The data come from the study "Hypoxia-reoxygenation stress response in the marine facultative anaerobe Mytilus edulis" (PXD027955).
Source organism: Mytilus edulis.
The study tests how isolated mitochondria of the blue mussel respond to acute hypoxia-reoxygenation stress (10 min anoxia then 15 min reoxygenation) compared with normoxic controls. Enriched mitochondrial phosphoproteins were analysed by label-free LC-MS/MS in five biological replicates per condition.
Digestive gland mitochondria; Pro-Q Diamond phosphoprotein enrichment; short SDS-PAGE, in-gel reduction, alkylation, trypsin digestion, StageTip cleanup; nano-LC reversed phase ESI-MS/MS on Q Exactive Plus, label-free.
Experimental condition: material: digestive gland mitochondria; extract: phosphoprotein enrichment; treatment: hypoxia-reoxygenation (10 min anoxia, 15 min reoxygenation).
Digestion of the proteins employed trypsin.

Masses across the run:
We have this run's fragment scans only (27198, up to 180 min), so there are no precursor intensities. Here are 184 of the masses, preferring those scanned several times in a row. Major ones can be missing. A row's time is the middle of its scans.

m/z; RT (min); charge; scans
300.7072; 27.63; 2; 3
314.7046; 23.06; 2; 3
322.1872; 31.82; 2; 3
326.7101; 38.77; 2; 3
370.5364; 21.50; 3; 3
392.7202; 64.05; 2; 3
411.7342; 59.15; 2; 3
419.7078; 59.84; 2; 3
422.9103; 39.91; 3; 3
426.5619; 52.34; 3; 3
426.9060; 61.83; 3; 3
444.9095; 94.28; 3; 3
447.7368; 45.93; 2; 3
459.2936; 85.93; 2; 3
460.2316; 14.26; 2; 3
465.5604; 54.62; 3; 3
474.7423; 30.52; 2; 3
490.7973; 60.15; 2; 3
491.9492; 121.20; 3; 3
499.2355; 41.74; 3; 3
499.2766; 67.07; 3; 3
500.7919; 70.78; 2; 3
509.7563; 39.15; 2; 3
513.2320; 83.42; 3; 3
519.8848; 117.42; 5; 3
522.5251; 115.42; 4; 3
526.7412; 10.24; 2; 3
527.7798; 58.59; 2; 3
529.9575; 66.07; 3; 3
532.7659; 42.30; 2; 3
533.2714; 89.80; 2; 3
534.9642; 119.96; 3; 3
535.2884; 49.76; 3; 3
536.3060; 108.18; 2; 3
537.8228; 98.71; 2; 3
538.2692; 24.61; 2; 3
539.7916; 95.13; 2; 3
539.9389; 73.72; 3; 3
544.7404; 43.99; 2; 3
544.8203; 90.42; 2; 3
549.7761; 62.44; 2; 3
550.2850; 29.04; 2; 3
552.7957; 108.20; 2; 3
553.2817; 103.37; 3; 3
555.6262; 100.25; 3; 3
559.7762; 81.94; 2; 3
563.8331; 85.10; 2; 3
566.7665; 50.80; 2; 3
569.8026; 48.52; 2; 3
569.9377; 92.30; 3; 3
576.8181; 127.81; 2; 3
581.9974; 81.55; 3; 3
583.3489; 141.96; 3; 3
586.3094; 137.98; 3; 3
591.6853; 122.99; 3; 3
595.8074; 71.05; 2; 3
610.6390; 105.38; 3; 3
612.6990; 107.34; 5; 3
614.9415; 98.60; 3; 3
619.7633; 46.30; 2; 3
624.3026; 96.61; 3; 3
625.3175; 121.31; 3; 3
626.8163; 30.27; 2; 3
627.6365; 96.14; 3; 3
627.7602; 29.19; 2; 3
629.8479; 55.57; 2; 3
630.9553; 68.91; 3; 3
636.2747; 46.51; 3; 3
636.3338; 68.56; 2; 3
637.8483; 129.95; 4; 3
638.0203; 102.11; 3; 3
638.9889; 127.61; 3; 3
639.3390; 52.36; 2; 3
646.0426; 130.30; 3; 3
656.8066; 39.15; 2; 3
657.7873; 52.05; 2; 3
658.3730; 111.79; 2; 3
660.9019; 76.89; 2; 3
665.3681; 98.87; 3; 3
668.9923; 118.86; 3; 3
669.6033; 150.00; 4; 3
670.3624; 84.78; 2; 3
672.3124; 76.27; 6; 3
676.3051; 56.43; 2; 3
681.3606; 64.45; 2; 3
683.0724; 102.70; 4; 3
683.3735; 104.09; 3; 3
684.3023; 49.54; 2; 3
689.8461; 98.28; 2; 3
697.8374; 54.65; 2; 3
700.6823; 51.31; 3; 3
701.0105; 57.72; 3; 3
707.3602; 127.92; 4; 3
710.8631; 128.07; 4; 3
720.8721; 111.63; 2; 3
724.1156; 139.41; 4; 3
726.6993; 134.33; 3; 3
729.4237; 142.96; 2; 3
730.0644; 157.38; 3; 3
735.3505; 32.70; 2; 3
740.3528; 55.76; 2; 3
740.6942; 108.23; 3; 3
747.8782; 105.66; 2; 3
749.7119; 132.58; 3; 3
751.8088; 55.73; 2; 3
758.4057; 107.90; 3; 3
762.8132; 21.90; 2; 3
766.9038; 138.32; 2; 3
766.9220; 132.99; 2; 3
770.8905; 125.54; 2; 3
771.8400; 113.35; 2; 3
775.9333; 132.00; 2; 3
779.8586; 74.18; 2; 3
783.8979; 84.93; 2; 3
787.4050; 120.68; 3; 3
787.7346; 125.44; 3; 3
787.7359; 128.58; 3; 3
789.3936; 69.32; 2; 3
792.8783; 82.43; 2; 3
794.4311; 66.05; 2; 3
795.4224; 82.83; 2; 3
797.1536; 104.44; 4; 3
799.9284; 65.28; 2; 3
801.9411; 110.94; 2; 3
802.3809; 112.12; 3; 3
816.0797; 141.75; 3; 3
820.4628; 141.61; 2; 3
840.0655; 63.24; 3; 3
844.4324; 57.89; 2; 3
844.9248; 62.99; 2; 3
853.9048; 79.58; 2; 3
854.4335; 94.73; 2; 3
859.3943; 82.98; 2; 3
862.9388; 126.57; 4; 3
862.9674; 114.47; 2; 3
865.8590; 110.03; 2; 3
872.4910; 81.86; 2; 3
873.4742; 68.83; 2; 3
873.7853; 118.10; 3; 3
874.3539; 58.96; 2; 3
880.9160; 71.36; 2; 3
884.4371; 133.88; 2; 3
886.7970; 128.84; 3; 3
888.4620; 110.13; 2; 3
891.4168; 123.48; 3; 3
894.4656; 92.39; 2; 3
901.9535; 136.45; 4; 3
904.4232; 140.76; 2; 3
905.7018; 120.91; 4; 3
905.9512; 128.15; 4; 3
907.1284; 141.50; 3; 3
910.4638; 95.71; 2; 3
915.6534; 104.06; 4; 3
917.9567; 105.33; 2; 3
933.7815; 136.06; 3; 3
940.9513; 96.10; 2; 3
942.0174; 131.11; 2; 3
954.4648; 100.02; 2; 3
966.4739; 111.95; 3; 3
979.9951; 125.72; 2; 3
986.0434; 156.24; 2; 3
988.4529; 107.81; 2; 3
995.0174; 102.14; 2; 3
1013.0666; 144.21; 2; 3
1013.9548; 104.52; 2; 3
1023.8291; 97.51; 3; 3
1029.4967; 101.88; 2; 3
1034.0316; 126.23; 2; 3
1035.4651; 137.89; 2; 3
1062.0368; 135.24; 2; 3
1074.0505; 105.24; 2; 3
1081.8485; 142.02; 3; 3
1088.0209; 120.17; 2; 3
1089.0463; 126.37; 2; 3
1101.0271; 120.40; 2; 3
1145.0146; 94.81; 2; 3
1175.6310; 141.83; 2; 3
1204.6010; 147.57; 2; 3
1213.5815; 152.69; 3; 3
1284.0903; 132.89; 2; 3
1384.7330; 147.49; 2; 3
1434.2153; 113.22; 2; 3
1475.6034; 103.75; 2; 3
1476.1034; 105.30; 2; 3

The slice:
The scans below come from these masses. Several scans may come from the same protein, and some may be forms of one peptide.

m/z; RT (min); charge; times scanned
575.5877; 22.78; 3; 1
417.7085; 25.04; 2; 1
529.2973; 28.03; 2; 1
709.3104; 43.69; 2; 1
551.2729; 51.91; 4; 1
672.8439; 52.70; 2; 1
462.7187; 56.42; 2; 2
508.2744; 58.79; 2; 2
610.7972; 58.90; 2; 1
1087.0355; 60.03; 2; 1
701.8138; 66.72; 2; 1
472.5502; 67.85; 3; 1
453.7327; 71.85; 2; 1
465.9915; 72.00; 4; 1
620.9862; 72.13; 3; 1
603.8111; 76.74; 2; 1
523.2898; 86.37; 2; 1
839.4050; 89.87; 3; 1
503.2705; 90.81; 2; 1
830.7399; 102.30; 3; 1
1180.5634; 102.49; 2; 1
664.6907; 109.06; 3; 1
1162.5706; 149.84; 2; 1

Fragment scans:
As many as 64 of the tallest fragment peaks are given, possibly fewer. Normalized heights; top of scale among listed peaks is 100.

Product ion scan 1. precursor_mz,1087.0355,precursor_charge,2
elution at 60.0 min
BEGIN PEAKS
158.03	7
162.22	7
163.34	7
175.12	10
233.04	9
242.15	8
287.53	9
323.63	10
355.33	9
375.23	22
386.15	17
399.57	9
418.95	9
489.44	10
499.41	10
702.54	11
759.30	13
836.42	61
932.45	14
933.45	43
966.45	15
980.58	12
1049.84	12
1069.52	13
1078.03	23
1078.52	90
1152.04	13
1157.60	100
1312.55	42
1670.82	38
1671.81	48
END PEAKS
Leading candidate: QLMEPC(cam)QKPKPVMDDLSR with an M+1 precursor, 45% or QLMEPC(cam)Q(deam)KPKPVMDDLSR, 45%
The extra dalton could be deamidation or an isotope peak.
Annotated peaks (best match):
- y1, 175.12
- b2, 242.15
- y3, 375.23
- internal PC(cam)Q, 386.15
- y8, 932.45
- y8 13C, 933.45
- p-NH3++, 1078.03
- p-NH3++ 13C, 1078.52
- y10, 1157.60
- y14, 1670.82

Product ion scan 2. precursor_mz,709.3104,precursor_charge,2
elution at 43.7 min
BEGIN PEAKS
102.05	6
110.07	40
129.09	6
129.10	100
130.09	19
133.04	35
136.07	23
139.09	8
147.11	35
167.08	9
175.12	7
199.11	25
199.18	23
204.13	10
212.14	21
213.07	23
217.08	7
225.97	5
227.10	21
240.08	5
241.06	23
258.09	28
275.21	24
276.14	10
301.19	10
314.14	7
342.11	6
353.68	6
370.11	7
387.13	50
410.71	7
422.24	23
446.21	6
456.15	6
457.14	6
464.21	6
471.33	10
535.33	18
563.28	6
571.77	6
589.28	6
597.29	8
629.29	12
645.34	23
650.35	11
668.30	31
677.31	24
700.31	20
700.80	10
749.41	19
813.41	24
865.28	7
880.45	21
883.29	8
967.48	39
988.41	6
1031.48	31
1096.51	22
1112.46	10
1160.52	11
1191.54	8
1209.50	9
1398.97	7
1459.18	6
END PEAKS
Leading candidate: C(cam)PESMYDIM(ox)KK, 99%
Annotated peaks:
- immonium E, 102.05
- y1-H2O, 129.10
- y1-NH3, 130.09
- a1, 133.04
- immonium Y, 136.07
- y1, 147.11
- b2-H2O, 240.08
- b2, 258.09
- y2, 275.21
- internal PES, 314.14
- b3, 387.13
- y3, 422.24
- b4-H2O, 456.15
- y7-NH3++, 464.21
- y4-CH4SO, 471.33
- y4, 535.33
- y9-H2O++, 571.77
- y10-CH4SO++, 597.29
- y10++, 629.29
- y5, 650.35
- p-CH4SO++, 677.31
- p-H2O++, 700.31
- p-NH3++, 700.80
- y6-CH4SO, 749.41
- y6, 813.41
- b7-H2O, 865.28
- y7-CH4SO, 880.45
- b7, 883.29
- y8, 1031.48
- y9, 1160.52

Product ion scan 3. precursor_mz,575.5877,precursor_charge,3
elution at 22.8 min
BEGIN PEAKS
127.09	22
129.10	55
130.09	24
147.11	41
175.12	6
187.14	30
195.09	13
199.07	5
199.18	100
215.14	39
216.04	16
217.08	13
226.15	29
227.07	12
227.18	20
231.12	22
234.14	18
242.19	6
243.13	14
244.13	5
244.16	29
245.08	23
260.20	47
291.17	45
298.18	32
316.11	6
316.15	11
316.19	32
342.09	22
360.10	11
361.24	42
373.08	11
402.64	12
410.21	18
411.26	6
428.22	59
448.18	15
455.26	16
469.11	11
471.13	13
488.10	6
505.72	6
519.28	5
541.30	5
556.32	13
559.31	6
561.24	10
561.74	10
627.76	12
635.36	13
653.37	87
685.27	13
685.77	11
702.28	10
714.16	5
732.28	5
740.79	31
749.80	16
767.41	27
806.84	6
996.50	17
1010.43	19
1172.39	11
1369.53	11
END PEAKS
Leading candidate: IIEDDEY(ph)NPKHGSK, 99%
Annotated peaks:
- y1-H2O, 129.10
- y1-NH3, 130.09
- y1, 147.11
- internal HG, 195.09
- a2, 199.18
- internal IE-CO, 215.14
- immonium Y(ph), 216.04
- internal ED-CO, 217.08
- internal PK, 226.15
- internal ED-H2O, 227.07
- b2, 227.18
- y2, 234.14
- internal IE, 243.13
- internal ED, 245.08
- y3, 291.17
- internal EDD-H2O, 342.09
- internal EDD, 360.10
- internal EY(ph), 373.08
- y4-H2O, 410.21
- y4, 428.22
- internal DEY(ph), 488.10
- y8++, 505.72
- y5, 556.32
- y9-H2O++, 561.24
- y9-H2O++ 13C, 561.74
- y10++, 627.76
- y6-H2O, 635.36
- y6, 653.37
- y11++, 685.27
- y12-H2O++, 740.79
- y12++, 749.80
- y7, 767.41
- y8, 1010.43
- y11, 1369.53

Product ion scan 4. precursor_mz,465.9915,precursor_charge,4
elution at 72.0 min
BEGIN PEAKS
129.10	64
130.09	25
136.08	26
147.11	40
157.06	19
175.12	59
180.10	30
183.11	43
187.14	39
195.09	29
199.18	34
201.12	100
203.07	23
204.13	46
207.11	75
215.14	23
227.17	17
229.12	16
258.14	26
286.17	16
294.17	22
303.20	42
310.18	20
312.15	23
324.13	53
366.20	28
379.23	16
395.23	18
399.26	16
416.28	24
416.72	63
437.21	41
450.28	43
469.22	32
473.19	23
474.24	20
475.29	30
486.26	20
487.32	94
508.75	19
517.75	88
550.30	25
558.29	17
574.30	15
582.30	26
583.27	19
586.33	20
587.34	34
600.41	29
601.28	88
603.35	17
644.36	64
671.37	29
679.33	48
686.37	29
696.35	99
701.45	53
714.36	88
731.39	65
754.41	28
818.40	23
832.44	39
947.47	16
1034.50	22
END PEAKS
Leading candidate: KLEDDIISDTSGHFKR, 99%
Annotated peaks:
- y1, 175.12
- y4++, 294.17
- y6++, 366.20
- y7++, 416.72
- y3, 450.28
- y8++, 474.24
- b4, 486.26
- y9-H2O++, 508.75
- y9++, 517.75
- y10++, 574.30
- b5-H2O, 583.27
- y4, 587.34
- b5, 601.28
- y5, 644.36
- a6, 686.37
- b6-H2O, 696.35
- b6, 714.36
- y6, 731.39
- y7, 832.44
- y8, 947.47
- y9, 1034.50

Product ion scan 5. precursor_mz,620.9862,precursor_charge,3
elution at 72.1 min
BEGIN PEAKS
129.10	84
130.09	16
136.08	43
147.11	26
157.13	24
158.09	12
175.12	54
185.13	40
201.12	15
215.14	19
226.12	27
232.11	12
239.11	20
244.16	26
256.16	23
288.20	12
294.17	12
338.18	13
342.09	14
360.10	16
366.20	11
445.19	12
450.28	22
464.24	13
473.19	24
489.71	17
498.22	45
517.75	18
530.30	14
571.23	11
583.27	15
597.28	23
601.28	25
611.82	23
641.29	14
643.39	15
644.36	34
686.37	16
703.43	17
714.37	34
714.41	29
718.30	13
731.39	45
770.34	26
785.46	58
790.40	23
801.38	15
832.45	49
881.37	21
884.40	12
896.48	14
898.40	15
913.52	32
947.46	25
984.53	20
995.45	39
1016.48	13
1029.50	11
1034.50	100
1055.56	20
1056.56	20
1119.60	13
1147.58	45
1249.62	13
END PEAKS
The same neutral mass as scan 4, in a different charge state and at about the same time. The peaks in common include that scan's y4++, y5, y6, y6++, y7, y8, y9 and y9++.
Leading candidate: KLEDDIISDTSGHFKR, 99%
Annotated peaks:
- y1-NH3, 158.09
- y1, 175.12
- y4++, 294.17
- internal EDD-H2O, 342.09
- internal EDD, 360.10
- y6++, 366.20
- y3, 450.28
- internal LEDD, 473.19
- y9++, 517.75
- b5-H2O, 583.27
- b5, 601.28
- y5, 644.36
- a6, 686.37
- b6, 714.37
- y6, 731.39
- y14-H2O++, 801.38
- y7, 832.45
- b8-H2O, 896.48
- y8, 947.46
- y9-H2O, 1016.48
- b9, 1029.50
- y9, 1034.50
- y10, 1147.58

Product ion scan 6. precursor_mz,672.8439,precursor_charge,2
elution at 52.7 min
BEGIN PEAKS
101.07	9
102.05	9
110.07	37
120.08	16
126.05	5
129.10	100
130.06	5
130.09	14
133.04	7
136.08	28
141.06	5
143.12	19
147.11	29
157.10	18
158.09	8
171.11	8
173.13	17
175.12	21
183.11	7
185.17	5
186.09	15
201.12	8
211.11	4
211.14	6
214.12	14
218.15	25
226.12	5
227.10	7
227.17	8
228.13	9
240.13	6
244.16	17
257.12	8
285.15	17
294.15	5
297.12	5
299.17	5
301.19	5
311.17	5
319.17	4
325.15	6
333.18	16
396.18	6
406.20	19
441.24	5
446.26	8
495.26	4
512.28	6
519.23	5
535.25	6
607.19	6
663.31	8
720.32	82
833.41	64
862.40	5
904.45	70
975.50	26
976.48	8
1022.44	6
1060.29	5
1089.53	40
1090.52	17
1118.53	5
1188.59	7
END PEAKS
Leading candidate: GVVNAALGQESGSR, 99%
Annotated peaks:
- immonium Q, 101.07
- immonium E, 102.05
- a2, 129.10
- internal LG-CO, 143.12
- b2, 157.10
- y1-NH3, 158.09
- internal LG, 171.11
- y1, 175.12
- internal NA, 186.09
- internal VN, 214.12
- internal NAA, 257.12
- internal VNA, 285.15
- internal LGQ, 299.17
- y3, 319.17
- y4, 406.20
- b5, 441.24
- b6-NH3, 495.26
- b6, 512.28
- y5, 535.25
- y6, 663.31
- y7, 720.32
- y8, 833.41
- y9, 904.45
- y11, 1089.53
- y12, 1188.59

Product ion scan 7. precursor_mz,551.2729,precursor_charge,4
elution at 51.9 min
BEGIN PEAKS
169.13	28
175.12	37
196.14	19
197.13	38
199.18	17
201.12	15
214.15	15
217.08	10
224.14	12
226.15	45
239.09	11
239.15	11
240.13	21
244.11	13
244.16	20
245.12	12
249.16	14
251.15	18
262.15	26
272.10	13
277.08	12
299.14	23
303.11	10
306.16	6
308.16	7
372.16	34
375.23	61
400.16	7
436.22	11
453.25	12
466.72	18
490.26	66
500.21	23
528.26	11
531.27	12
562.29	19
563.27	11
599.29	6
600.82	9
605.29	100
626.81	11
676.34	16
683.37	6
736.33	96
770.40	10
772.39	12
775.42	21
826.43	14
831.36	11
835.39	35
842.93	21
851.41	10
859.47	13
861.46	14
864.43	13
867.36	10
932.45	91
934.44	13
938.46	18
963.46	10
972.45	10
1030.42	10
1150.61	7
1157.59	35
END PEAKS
Leading candidate: QLM(ox)EPC(pam)QKPKPVMDDLSR, 70%
Annotated peaks:
- internal PV-CO, 169.13
- y1, 175.12
- internal PV, 197.13
- internal LS, 201.12
- a2, 214.15
- b2-H2O, 224.14
- internal KP, 226.15
- internal PC(pam)-CO, 244.11
- y2-NH3, 245.12
- y2, 262.15
- internal PC(pam), 272.10
- internal M(ox)E, 277.08
- internal C(pam)Q, 303.11
- b3-NH3, 372.16
- y3, 375.23
- internal PC(pam)Q, 400.16
- y8++, 466.72
- y4, 490.26
- b4-H2O, 500.21
- internal PC(pam)QK, 528.26
- y5, 605.29
- b10-H2O++, 626.81
- y6, 736.33
- y7, 835.39
- y14++, 842.93
- y8, 932.45
- y16-NH3++, 972.45
- y10, 1157.59

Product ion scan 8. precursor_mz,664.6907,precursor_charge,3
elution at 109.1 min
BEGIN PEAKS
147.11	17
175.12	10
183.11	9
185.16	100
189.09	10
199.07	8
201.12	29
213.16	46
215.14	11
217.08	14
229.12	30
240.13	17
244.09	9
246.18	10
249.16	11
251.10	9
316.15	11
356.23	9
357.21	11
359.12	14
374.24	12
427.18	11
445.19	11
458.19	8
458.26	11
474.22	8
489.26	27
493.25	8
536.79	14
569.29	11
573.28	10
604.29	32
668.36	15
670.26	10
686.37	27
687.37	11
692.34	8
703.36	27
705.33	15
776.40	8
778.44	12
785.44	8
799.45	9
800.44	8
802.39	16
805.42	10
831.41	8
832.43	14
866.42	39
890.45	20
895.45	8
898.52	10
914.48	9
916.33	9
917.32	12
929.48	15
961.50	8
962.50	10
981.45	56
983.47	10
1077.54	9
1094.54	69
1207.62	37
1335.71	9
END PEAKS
Leading candidate: IVVESEKIIDYVDDQVK, 99%
Annotated peaks:
- y1, 147.11
- a2, 185.16
- internal ES-CO, 189.09
- internal ES-H2O, 199.07
- internal VE-CO, 201.12
- b2, 213.16
- internal ES, 217.08
- internal VE, 229.12
- internal DQ, 244.09
- y2, 246.18
- internal VES, 316.15
- y3-H2O, 356.23
- y3-NH3, 357.21
- internal DDQ, 359.12
- y3, 374.24
- internal VESE, 445.19
- internal VDDQ, 458.19
- internal SEKI, 458.26
- internal ESEK, 474.22
- y4, 489.26
- y5, 604.29
- y11++, 668.36
- b12-NH3++, 686.37
- y6, 703.36
- y13++, 776.40
- b7, 785.44
- y7, 866.42
- y15++, 890.45
- b8, 898.52
- b16-H2O++, 914.48
- y8, 981.45
- y9, 1094.54
- y10, 1207.62
- y11, 1335.71

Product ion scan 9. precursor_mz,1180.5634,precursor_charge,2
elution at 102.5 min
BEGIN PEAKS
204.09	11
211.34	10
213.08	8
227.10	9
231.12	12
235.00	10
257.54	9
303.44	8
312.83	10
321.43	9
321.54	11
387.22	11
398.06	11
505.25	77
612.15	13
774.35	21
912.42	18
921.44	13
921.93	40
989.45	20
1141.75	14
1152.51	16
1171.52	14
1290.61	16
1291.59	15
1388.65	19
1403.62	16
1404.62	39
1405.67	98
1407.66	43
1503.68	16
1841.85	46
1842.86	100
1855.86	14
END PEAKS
Leading candidate: VMSSLPELVNHYSQGPDGLC(cam)R with an M+1 precursor, 90%
Annotated peaks:
- b2, 231.12
- y4, 505.25
- y7, 774.35
- y16-H2O++, 912.42
- y16++, 921.44
- y9, 989.45
- y10, 1152.51
- y12, 1403.62
- y12 13C, 1404.62
- y16, 1841.85
- y16 13C, 1842.86

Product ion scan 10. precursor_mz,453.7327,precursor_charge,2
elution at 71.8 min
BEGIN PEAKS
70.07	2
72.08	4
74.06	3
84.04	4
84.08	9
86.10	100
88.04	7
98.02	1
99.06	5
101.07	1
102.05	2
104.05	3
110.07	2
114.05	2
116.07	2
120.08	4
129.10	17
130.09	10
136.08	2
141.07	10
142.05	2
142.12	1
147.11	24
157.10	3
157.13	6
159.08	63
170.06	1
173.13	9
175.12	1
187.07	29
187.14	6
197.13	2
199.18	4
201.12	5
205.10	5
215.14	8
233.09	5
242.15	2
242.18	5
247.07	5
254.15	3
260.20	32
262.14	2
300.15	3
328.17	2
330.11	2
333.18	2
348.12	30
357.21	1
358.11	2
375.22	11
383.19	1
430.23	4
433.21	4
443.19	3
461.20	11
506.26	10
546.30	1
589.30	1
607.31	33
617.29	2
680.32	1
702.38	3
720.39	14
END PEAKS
Leading candidate: DALTMDIK, 99%
Annotated peaks:
- immonium T, 74.06
- immonium K-NH3, 84.08
- immonium L/I, 86.10
- a1, 88.04
- immonium M, 104.05
- y1-H2O, 129.10
- y1-NH3, 130.09
- y1, 147.11
- a2, 159.08
- b2, 187.07
- internal LT-CO, 187.14
- internal LT-H2O, 197.13
- internal TM-CO, 205.10
- internal LT, 215.14
- internal TM, 233.09
- y2-H2O, 242.18
- internal MD, 247.07
- y2, 260.20
- b3, 300.15
- internal TMD-H2O, 330.11
- internal TMD, 348.12
- y3-H2O, 357.21
- y3, 375.22
- b4-H2O, 383.19
- internal LTMD, 461.20
- y4, 506.26
- y5-H2O, 589.30
- y5, 607.31
- y6-H2O, 702.38
- y6, 720.39

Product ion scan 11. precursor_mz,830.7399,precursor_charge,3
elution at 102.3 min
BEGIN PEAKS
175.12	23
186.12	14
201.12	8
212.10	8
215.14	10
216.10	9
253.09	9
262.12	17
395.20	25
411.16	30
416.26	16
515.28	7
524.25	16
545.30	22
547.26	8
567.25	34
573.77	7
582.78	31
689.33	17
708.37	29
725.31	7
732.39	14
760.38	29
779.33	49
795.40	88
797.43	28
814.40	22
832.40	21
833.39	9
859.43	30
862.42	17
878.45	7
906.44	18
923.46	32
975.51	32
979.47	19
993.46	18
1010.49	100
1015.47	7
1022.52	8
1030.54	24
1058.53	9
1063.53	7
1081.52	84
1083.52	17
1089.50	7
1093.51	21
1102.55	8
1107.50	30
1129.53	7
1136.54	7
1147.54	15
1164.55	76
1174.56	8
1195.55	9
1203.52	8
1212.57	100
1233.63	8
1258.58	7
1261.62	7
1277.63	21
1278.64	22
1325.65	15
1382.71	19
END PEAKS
Leading candidate: KLGTDESTFNAIMASQSYEQLR with an M+1 precursor, 99%
Annotated peaks:
- y1, 175.12
- internal SQ, 216.10
- internal FN, 262.12
- y3, 416.26
- b5, 515.28
- y4, 545.30
- b10++, 547.26
- b11-H2O++, 573.77
- b11++, 582.78
- y6, 795.40
- b8-H2O, 814.40
- b8, 832.40
- y7, 923.46
- b9, 979.47
- y8-NH3, 993.46
- y8, 1010.49
- y9, 1081.52
- b10, 1093.51
- b11, 1164.55
- y10, 1212.57
- b12, 1277.63
- b12 13C, 1278.64
- y11, 1325.65

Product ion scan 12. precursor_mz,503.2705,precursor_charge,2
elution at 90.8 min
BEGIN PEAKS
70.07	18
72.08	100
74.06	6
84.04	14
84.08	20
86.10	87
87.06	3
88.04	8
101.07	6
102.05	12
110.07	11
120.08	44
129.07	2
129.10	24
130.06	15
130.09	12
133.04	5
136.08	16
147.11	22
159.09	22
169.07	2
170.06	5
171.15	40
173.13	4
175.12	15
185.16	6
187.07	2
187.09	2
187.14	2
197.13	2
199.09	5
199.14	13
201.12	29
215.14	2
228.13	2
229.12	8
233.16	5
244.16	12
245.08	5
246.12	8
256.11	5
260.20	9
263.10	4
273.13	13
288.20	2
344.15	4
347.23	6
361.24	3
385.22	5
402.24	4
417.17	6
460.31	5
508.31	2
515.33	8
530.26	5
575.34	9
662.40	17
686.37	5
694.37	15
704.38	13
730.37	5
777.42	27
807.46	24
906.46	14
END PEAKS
Leading candidate: VEDFLNLR, 99%
Annotated peaks:
- immonium V, 72.08
- immonium E-H2O, 84.04
- immonium L/I, 86.10
- immonium N, 87.06
- immonium D, 88.04
- immonium E, 102.05
- immonium F, 120.08
- y1, 175.12
- a2, 201.12
- internal LN, 228.13
- b2, 229.12
- internal ED, 245.08
- internal DF, 263.10
- y2, 288.20
- b3, 344.15
- y3-NH3, 385.22
- y3, 402.24
- y4, 515.33
- y5, 662.40
- y6, 777.42
- y7, 906.46

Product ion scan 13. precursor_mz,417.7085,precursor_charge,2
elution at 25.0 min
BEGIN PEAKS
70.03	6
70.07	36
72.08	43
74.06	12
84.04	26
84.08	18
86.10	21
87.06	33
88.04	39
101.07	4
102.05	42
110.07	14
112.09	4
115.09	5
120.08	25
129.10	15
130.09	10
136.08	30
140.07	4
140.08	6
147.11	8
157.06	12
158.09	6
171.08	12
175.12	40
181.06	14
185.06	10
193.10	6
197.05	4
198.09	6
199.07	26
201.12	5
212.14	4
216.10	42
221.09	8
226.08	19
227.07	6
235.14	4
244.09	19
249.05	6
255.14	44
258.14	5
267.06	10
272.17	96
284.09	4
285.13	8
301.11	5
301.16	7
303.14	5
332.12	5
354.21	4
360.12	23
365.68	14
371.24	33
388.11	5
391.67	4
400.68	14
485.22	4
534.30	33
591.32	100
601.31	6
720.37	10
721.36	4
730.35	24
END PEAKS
Leading candidate: NEGYVPR, 99%
Annotated peaks:
- immonium P, 70.07
- immonium V, 72.08
- immonium E-H2O, 84.04
- a1, 87.06
- immonium E, 102.05
- immonium R-NH3, 112.09
- immonium Y, 136.08
- y1-NH3, 158.09
- y1, 175.12
- internal GY-CO, 193.10
- a2, 216.10
- internal GY, 221.09
- b2-H2O, 226.08
- b2-NH3, 227.07
- b2, 244.09
- y2-NH3, 255.14
- y2, 272.17
- b3-NH3, 284.09
- b3, 301.11
- y3-NH3, 354.21
- y3, 371.24
- y4, 534.30
- y5, 591.32
- y6, 720.37

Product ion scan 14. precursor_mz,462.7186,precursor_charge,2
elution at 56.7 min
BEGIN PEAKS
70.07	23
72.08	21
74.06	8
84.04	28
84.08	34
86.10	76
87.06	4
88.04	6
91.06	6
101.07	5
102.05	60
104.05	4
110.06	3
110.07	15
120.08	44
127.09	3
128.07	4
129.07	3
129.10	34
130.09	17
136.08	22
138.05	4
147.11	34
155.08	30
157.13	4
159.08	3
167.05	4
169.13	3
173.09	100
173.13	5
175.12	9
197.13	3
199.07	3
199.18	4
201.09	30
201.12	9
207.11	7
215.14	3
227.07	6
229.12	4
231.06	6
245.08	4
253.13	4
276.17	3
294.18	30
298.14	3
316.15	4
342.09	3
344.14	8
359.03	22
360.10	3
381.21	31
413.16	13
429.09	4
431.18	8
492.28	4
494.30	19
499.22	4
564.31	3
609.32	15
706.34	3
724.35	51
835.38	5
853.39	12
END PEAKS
Leading candidate: AEDDLSFK, 99%
Annotated peaks:
- immonium E-H2O, 84.04
- immonium K-NH3, 84.08
- immonium L/I, 86.10
- immonium D, 88.04
- immonium E, 102.05
- immonium F, 120.08
- y1-H2O, 129.10
- y1-NH3, 130.09
- y1, 147.11
- a2, 173.09
- b2, 201.09
- internal LS, 201.12
- internal ED-H2O, 227.07
- internal DL, 229.12
- internal DD, 231.06
- internal ED, 245.08
- y2-H2O, 276.17
- y2, 294.18
- internal DLS-H2O, 298.14
- internal DLS, 316.15
- internal EDD-H2O, 342.09
- internal DDL, 344.14
- internal EDD, 360.10
- y3, 381.21
- internal DDLS, 431.18
- y4, 494.30
- y5, 609.32
- y6-H2O, 706.34
- y6, 724.35
- y7-H2O, 835.38
- y7, 853.39

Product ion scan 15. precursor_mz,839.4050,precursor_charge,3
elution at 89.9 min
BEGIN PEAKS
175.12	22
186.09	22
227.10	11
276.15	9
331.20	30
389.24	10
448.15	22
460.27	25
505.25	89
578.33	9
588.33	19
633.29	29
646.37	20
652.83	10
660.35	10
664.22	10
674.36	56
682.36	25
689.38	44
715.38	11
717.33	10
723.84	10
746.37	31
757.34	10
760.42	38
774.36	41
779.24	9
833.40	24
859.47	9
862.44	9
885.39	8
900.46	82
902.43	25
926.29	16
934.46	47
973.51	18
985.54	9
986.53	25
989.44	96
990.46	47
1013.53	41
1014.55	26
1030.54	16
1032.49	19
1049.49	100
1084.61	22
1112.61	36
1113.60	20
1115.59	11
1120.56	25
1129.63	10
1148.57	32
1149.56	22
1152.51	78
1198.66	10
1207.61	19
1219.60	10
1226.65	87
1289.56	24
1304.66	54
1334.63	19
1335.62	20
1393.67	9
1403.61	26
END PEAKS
Leading candidate: RVMSSLPELVNHYSQGPDGLC(cam)R with an M+1 precursor, 99%
Annotated peaks:
- y1, 175.12
- internal QG, 186.09
- internal PE, 227.10
- y4, 505.25
- b6, 674.36
- b12++, 682.36
- y6, 717.33
- y7, 774.36
- p-NH3+++, 833.40
- b15-H2O++, 862.44
- y8-NH3, 885.39
- b8, 900.46
- y9, 989.44
- a10, 1084.61
- b10, 1112.61
- y10, 1152.51
- a11, 1198.66
- b11, 1226.65
- y11, 1289.56
- y12, 1403.61

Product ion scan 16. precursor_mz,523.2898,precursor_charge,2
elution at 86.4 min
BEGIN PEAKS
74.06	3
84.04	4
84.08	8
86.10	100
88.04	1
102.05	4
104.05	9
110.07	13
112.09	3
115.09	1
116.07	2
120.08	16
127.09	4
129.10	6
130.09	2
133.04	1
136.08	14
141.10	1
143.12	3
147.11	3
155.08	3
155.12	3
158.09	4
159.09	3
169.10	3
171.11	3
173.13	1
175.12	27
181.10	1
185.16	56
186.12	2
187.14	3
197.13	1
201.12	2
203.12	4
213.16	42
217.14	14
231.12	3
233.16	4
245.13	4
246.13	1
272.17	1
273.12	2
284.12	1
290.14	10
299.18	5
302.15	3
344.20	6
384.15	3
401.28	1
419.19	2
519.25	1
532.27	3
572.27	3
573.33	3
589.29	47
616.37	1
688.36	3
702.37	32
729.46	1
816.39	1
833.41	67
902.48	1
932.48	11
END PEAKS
Leading candidate: IVMLGLEDR, 99%
Annotated peaks:
- immonium E-H2O, 84.04
- immonium L/I, 86.10
- immonium D, 88.04
- immonium E, 102.05
- immonium M, 104.05
- immonium R-NH3, 112.09
- internal LG-CO, 143.12
- y1-NH3, 158.09
- internal LG, 171.11
- y1, 175.12
- a2, 185.16
- internal VM-CO, 203.12
- b2, 213.16
- internal ML-CO, 217.14
- internal VM, 231.12
- internal ML, 245.13
- y2-NH3, 273.12
- y2, 290.14
- internal MLG, 302.15
- b3, 344.20
- y3, 419.19
- y4, 532.27
- y5-NH3, 572.27
- y5, 589.29
- y6, 702.37
- y7-NH3, 816.39
- y7, 833.41
- y8, 932.48

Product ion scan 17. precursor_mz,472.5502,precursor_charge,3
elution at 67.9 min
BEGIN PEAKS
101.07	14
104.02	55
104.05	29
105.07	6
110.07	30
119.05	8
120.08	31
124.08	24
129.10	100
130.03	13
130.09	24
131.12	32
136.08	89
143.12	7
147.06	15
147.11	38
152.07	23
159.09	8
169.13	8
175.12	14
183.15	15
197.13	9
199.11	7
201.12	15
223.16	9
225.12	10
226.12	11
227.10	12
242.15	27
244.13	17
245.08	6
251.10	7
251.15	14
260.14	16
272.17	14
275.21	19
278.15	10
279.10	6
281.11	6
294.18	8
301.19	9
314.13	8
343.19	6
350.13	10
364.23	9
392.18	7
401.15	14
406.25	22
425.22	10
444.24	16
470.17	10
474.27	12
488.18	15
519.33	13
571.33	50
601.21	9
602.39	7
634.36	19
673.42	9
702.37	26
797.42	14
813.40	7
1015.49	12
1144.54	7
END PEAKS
Leading candidate: C(pam)PESMYDIMKK, 70%
Annotated peaks:
- immonium M, 104.05
- y1-H2O, 129.10
- y1-NH3, 130.09
- immonium Y, 136.08
- a1, 147.06
- y1, 147.11
- y2, 275.21
- internal PES, 314.13
- internal YDI, 392.18
- b3, 401.15
- y3, 406.25
- b4-H2O, 470.17
- b4, 488.18
- y4, 519.33
- b5-H2O, 601.21
- y5, 634.36
- y6, 797.42
- y8, 1015.49
- y9, 1144.54

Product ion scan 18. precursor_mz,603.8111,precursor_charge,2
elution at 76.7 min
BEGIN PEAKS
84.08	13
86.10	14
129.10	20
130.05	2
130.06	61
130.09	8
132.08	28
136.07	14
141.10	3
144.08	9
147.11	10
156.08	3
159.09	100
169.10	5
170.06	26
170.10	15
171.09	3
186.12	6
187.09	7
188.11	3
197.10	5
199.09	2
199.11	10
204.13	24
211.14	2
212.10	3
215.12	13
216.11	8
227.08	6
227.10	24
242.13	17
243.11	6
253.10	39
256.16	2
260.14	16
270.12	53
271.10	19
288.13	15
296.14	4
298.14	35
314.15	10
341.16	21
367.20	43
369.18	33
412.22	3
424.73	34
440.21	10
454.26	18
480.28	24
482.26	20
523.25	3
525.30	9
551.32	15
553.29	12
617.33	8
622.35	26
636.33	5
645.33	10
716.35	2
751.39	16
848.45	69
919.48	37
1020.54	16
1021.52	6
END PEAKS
Leading candidate: WTAPEAALYGK, 99%
Annotated peaks:
- immonium K-NH3, 84.08
- immonium L/I, 86.10
- y1-H2O, 129.10
- y1-NH3, 130.09
- immonium Y, 136.07
- internal AP-CO, 141.10
- y1, 147.11
- immonium W, 159.09
- internal AP, 169.10
- y2-H2O, 186.12
- internal PE-CO, 199.11
- y2, 204.13
- internal PE, 227.10
- internal AAL, 256.16
- a2, 260.14
- b2-H2O, 270.12
- b2, 288.13
- internal APE, 298.14
- b3-H2O, 341.16
- y3, 367.20
- internal APEA, 369.18
- y8++, 424.73
- y4, 480.28
- internal PEAAL, 482.26
- y5, 551.32
- y6, 622.35
- internal PEAALY, 645.33
- y7, 751.39
- y8, 848.45
- y9, 919.48
- y10, 1020.54

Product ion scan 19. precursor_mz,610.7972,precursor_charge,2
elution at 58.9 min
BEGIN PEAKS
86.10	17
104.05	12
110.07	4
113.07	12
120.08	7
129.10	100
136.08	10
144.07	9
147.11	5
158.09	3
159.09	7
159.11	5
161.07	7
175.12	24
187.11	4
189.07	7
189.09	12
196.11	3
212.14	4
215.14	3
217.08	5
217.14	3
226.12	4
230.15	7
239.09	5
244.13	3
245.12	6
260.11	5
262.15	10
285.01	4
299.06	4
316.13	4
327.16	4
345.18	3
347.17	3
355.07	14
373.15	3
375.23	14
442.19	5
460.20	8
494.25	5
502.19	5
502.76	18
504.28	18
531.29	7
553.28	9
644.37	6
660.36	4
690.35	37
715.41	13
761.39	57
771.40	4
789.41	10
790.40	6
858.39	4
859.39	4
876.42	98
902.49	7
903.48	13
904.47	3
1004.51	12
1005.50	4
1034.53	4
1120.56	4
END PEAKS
Leading candidate: DTKDAWEISR, 99%
Annotated peaks:
- immonium L/I, 86.10
- y1-NH3, 158.09
- immonium W, 159.09
- y1, 175.12
- a2, 189.09
- internal TK-H2O, 212.14
- b2, 217.08
- internal TK, 230.15
- internal KD, 244.13
- y2-NH3, 245.12
- y2, 262.15
- internal WE, 316.13
- b3-H2O, 327.16
- b3, 345.18
- internal DAW, 373.15
- y3, 375.23
- b4-H2O, 442.19
- b4, 460.20
- y8-NH3++, 494.25
- internal DAWE, 502.19
- y8++, 502.76
- y4, 504.28
- y9++, 553.28
- y5, 690.35
- y6, 761.39
- y7-NH3, 859.39
- y7, 876.42
- y8, 1004.51

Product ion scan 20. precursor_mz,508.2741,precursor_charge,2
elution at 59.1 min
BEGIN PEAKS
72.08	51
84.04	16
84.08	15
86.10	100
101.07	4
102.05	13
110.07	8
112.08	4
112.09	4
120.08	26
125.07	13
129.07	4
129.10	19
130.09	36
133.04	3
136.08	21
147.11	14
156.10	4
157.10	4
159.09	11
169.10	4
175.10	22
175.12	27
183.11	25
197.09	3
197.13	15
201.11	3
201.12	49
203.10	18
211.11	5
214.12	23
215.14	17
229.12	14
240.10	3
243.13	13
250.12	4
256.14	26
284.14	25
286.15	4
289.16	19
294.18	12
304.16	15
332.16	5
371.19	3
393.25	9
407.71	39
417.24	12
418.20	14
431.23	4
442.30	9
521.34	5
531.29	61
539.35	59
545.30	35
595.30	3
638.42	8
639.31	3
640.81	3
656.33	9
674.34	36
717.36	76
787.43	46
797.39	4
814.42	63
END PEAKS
Leading candidate: EVLEQIER, 99%
Annotated peaks:
- immonium V, 72.08
- immonium E-H2O, 84.04
- immonium L/I, 86.10
- immonium Q, 101.07
- a1, 102.05
- immonium R-NH3, 112.09
- y1, 175.12
- a2, 201.12
- b2-H2O, 211.11
- b2, 229.12
- y2-H2O, 286.15
- y2, 304.16
- internal LEQ, 371.19
- y3, 417.24
- y4, 545.30
- y5-H2O, 656.33
- y5, 674.34
- y6, 787.43
Probable second peptide in the scan: TTPWLENR [z=2] - b2 203.10, y2 289.16, y3 418.20, y4 531.29, y5 717.36, y6 814.42

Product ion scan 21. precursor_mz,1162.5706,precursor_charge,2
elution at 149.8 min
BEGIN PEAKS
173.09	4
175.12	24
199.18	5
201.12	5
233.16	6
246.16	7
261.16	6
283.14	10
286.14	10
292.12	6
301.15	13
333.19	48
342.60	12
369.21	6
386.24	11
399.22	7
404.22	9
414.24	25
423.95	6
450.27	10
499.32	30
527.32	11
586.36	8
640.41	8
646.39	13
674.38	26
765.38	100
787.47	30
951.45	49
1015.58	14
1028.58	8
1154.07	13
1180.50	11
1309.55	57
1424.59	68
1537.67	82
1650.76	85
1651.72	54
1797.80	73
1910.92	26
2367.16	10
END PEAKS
Leading candidate: KGDLLFLLDENDADWWFAR, 99%
Annotated peaks:
- y1, 175.12
- internal LF-CO, 233.16
- y2, 246.16
- internal LF, 261.16
- b3-H2O, 283.14
- internal GDL, 286.14
- b3, 301.15
- a4, 386.24
- internal GDLL, 399.22
- b4, 414.24
- a5, 499.32
- b5, 527.32
- a6, 646.39
- b6, 674.38
- y5, 765.38
- b7, 787.47
- y7, 951.45
- b9, 1015.58
- p-NH3++, 1154.07
- y9, 1180.50
- y10, 1309.55
- y11, 1424.59
- y12, 1537.67
- y13, 1650.76
- y14, 1797.80
- y15, 1910.92

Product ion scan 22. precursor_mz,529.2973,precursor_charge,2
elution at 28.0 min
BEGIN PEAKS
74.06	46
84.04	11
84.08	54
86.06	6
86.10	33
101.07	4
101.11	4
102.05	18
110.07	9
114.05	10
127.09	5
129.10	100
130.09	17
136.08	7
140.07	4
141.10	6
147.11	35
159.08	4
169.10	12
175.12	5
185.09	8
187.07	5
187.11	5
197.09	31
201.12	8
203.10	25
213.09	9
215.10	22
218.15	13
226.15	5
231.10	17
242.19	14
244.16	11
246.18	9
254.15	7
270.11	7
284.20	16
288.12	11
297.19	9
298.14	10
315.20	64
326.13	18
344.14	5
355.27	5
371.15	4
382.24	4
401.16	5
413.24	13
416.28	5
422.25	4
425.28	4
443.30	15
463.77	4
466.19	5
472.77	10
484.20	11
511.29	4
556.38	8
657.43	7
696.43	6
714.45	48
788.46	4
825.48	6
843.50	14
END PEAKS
Leading candidate: (ac)-ATEGTLKPAK, 99%
Annotated peaks:
- immonium T, 74.06
- immonium E-H2O, 84.04
- immonium K-NH3, 84.08
- a1, 86.06
- immonium L/I, 86.10
- immonium K, 101.11
- immonium E, 102.05
- b1, 114.05
- y1-H2O, 129.10
- y1-NH3, 130.09
- internal PA-CO, 141.10
- y1, 147.11
- internal GT, 159.08
- internal PA, 169.10
- internal EG, 187.07
- a2, 187.11
- b2-H2O, 197.09
- y2-NH3, 201.12
- internal TE-CO, 203.10
- internal TE-H2O, 213.09
- b2, 215.10
- y2, 218.15
- internal KP, 226.15
- internal TE, 231.10
- internal LK, 242.19
- internal TEG-H2O, 270.11
- internal TEG, 288.12
- y3-H2O, 297.19
- y3, 315.20
- b3-H2O, 326.13
- b3, 344.14
- b4, 401.16
- y8-H2O++, 413.24
- y8++, 422.25
- y4-H2O, 425.28
- y4, 443.30
- y9-H2O++, 463.77
- y9++, 472.77
- y5, 556.38
- y6, 657.43
- y7-H2O, 696.43
- y7, 714.45
- y8-H2O, 825.48
- y8, 843.50

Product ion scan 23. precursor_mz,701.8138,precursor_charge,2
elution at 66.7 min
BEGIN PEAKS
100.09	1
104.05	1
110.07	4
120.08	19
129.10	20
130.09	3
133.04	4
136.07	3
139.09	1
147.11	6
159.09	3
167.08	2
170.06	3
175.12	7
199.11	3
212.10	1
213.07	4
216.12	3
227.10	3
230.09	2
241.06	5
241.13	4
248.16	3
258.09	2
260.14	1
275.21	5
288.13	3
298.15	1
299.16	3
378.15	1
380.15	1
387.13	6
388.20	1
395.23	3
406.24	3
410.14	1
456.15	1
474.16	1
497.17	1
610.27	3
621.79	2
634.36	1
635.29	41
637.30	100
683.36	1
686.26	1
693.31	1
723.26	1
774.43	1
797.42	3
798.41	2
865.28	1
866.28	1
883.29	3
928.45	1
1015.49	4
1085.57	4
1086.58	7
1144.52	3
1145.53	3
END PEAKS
Leading candidate: C(cam)PESMYDIMKK with an M+1 precursor, 99%
Annotated peaks:
- immonium M, 104.05
- y1-H2O, 129.10
- y1-NH3, 130.09
- a1, 133.04
- immonium Y, 136.07
- y1, 147.11
- a2, 230.09
- b2, 258.09
- y2, 275.21
- b3, 387.13
- y3, 406.24
- b4-H2O, 456.15
- b4, 474.16
- y5, 634.36
- y6, 797.42
- b7-H2O, 865.28
- b7, 883.29
- y7, 928.45
- y8, 1015.49
- y9, 1144.52

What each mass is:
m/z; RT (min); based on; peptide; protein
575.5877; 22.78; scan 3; IIEDDEY(ph)NPKHGSK; Tyrosine-protein kinase (A0A8S3Q462)
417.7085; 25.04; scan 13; NEGYVPR; Tyrosine-protein kinase (A0A8S3Q462)
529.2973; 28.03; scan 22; (ac)-ATEGTLKPAK; Annexin (A0A8S3Q2H6)
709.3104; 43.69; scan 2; C(cam)PESMYDIM(ox)KK; Tyrosine-protein kinase (A0A8S3Q462)
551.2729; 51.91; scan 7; QLM(ox)EPC(pam)QKPKPVMDDLSR (uncertain); Tyrosine-protein kinase (A0A8S3Q462), if the peptide is right
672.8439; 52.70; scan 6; GVVNAALGQESGSR; TTC26 (A0A8S3UCS2)
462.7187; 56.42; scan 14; AEDDLSFK; Tyrosine-protein kinase (A0A8S3Q462)
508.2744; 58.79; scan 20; EVLEQIER; Tyrosine-protein kinase (A0A8S3Q462)
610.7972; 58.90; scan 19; DTKDAWEISR; Tyrosine-protein kinase (A0A8S3Q462)
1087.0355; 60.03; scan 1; QLMEPC(cam)QKPKPVMDDLSR with an M+1 precursor (uncertain); Tyrosine-protein kinase (A0A8S3Q462)
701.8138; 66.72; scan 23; C(cam)PESMYDIMKK with an M+1 precursor; Tyrosine-protein kinase (A0A8S3Q462)
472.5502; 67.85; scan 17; C(pam)PESMYDIMKK (uncertain); Tyrosine-protein kinase (A0A8S3Q462), if the peptide is right
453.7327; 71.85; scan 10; DALTMDIK; Tyrosine-protein kinase (A0A8S3Q462)
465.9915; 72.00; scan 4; KLEDDIISDTSGHFKR; Annexin (A0A8S3Q2H6)
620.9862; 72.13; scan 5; KLEDDIISDTSGHFKR; Annexin (A0A8S3Q2H6)
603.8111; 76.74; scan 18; WTAPEAALYGK; Tyrosine-protein kinase (A0A8S3Q462)
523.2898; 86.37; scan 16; IVMLGLEDR; GDAP1 (A0A8S3RJJ6)
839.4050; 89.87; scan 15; RVMSSLPELVNHYSQGPDGLC(cam)R with an M+1 precursor; Tyrosine-protein kinase (A0A8S3Q462)
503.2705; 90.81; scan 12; VEDFLNLR; TTC26 (A0A8S3UCS2)
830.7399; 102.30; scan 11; KLGTDESTFNAIMASQSYEQLR with an M+1 precursor; Annexin (A0A8S3Q2H6)
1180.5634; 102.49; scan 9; VMSSLPELVNHYSQGPDGLC(cam)R with an M+1 precursor; Tyrosine-protein kinase (A0A8S3Q462)
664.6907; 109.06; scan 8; IVVESEKIIDYVDDQVK; GDAP1 (A0A8S3RJJ6)
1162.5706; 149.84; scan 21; KGDLLFLLDENDADWWFAR; Tyrosine-protein kinase (A0A8S3Q462)

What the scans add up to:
- Scans 1, 2, 3, 9, 10, 13, 14, 15, 18, 19, 20, 21 and 23: 12 peptides of Tyrosine-protein kinase (MEDL_6393, A0A8S3Q462). These scans cover residues 78-104, 115-121, 206-263, 402-415, 420-430, 462-469 and 479-489 of its 525 residues. Scans 7 and 17 may belong here too.
- Scans 4, 5, 11 and 22: 3 peptides of Annexin (MEDL_5833, A0A8S3Q2H6). These scans cover residues 2-11, 134-149 and 184-205 of its 222 residues.
- Scans 6 and 12: 2 peptides of TTC26 (MEDL_55745, A0A8S3UCS2). These scans cover residues 31-38 and 297-310 of its 529 residues.
- Scans 8 and 16: 2 peptides of GDAP1 (MEDL_21237, A0A8S3RJJ6). These scans cover residues 66-82 and 237-245 of its 321 residues.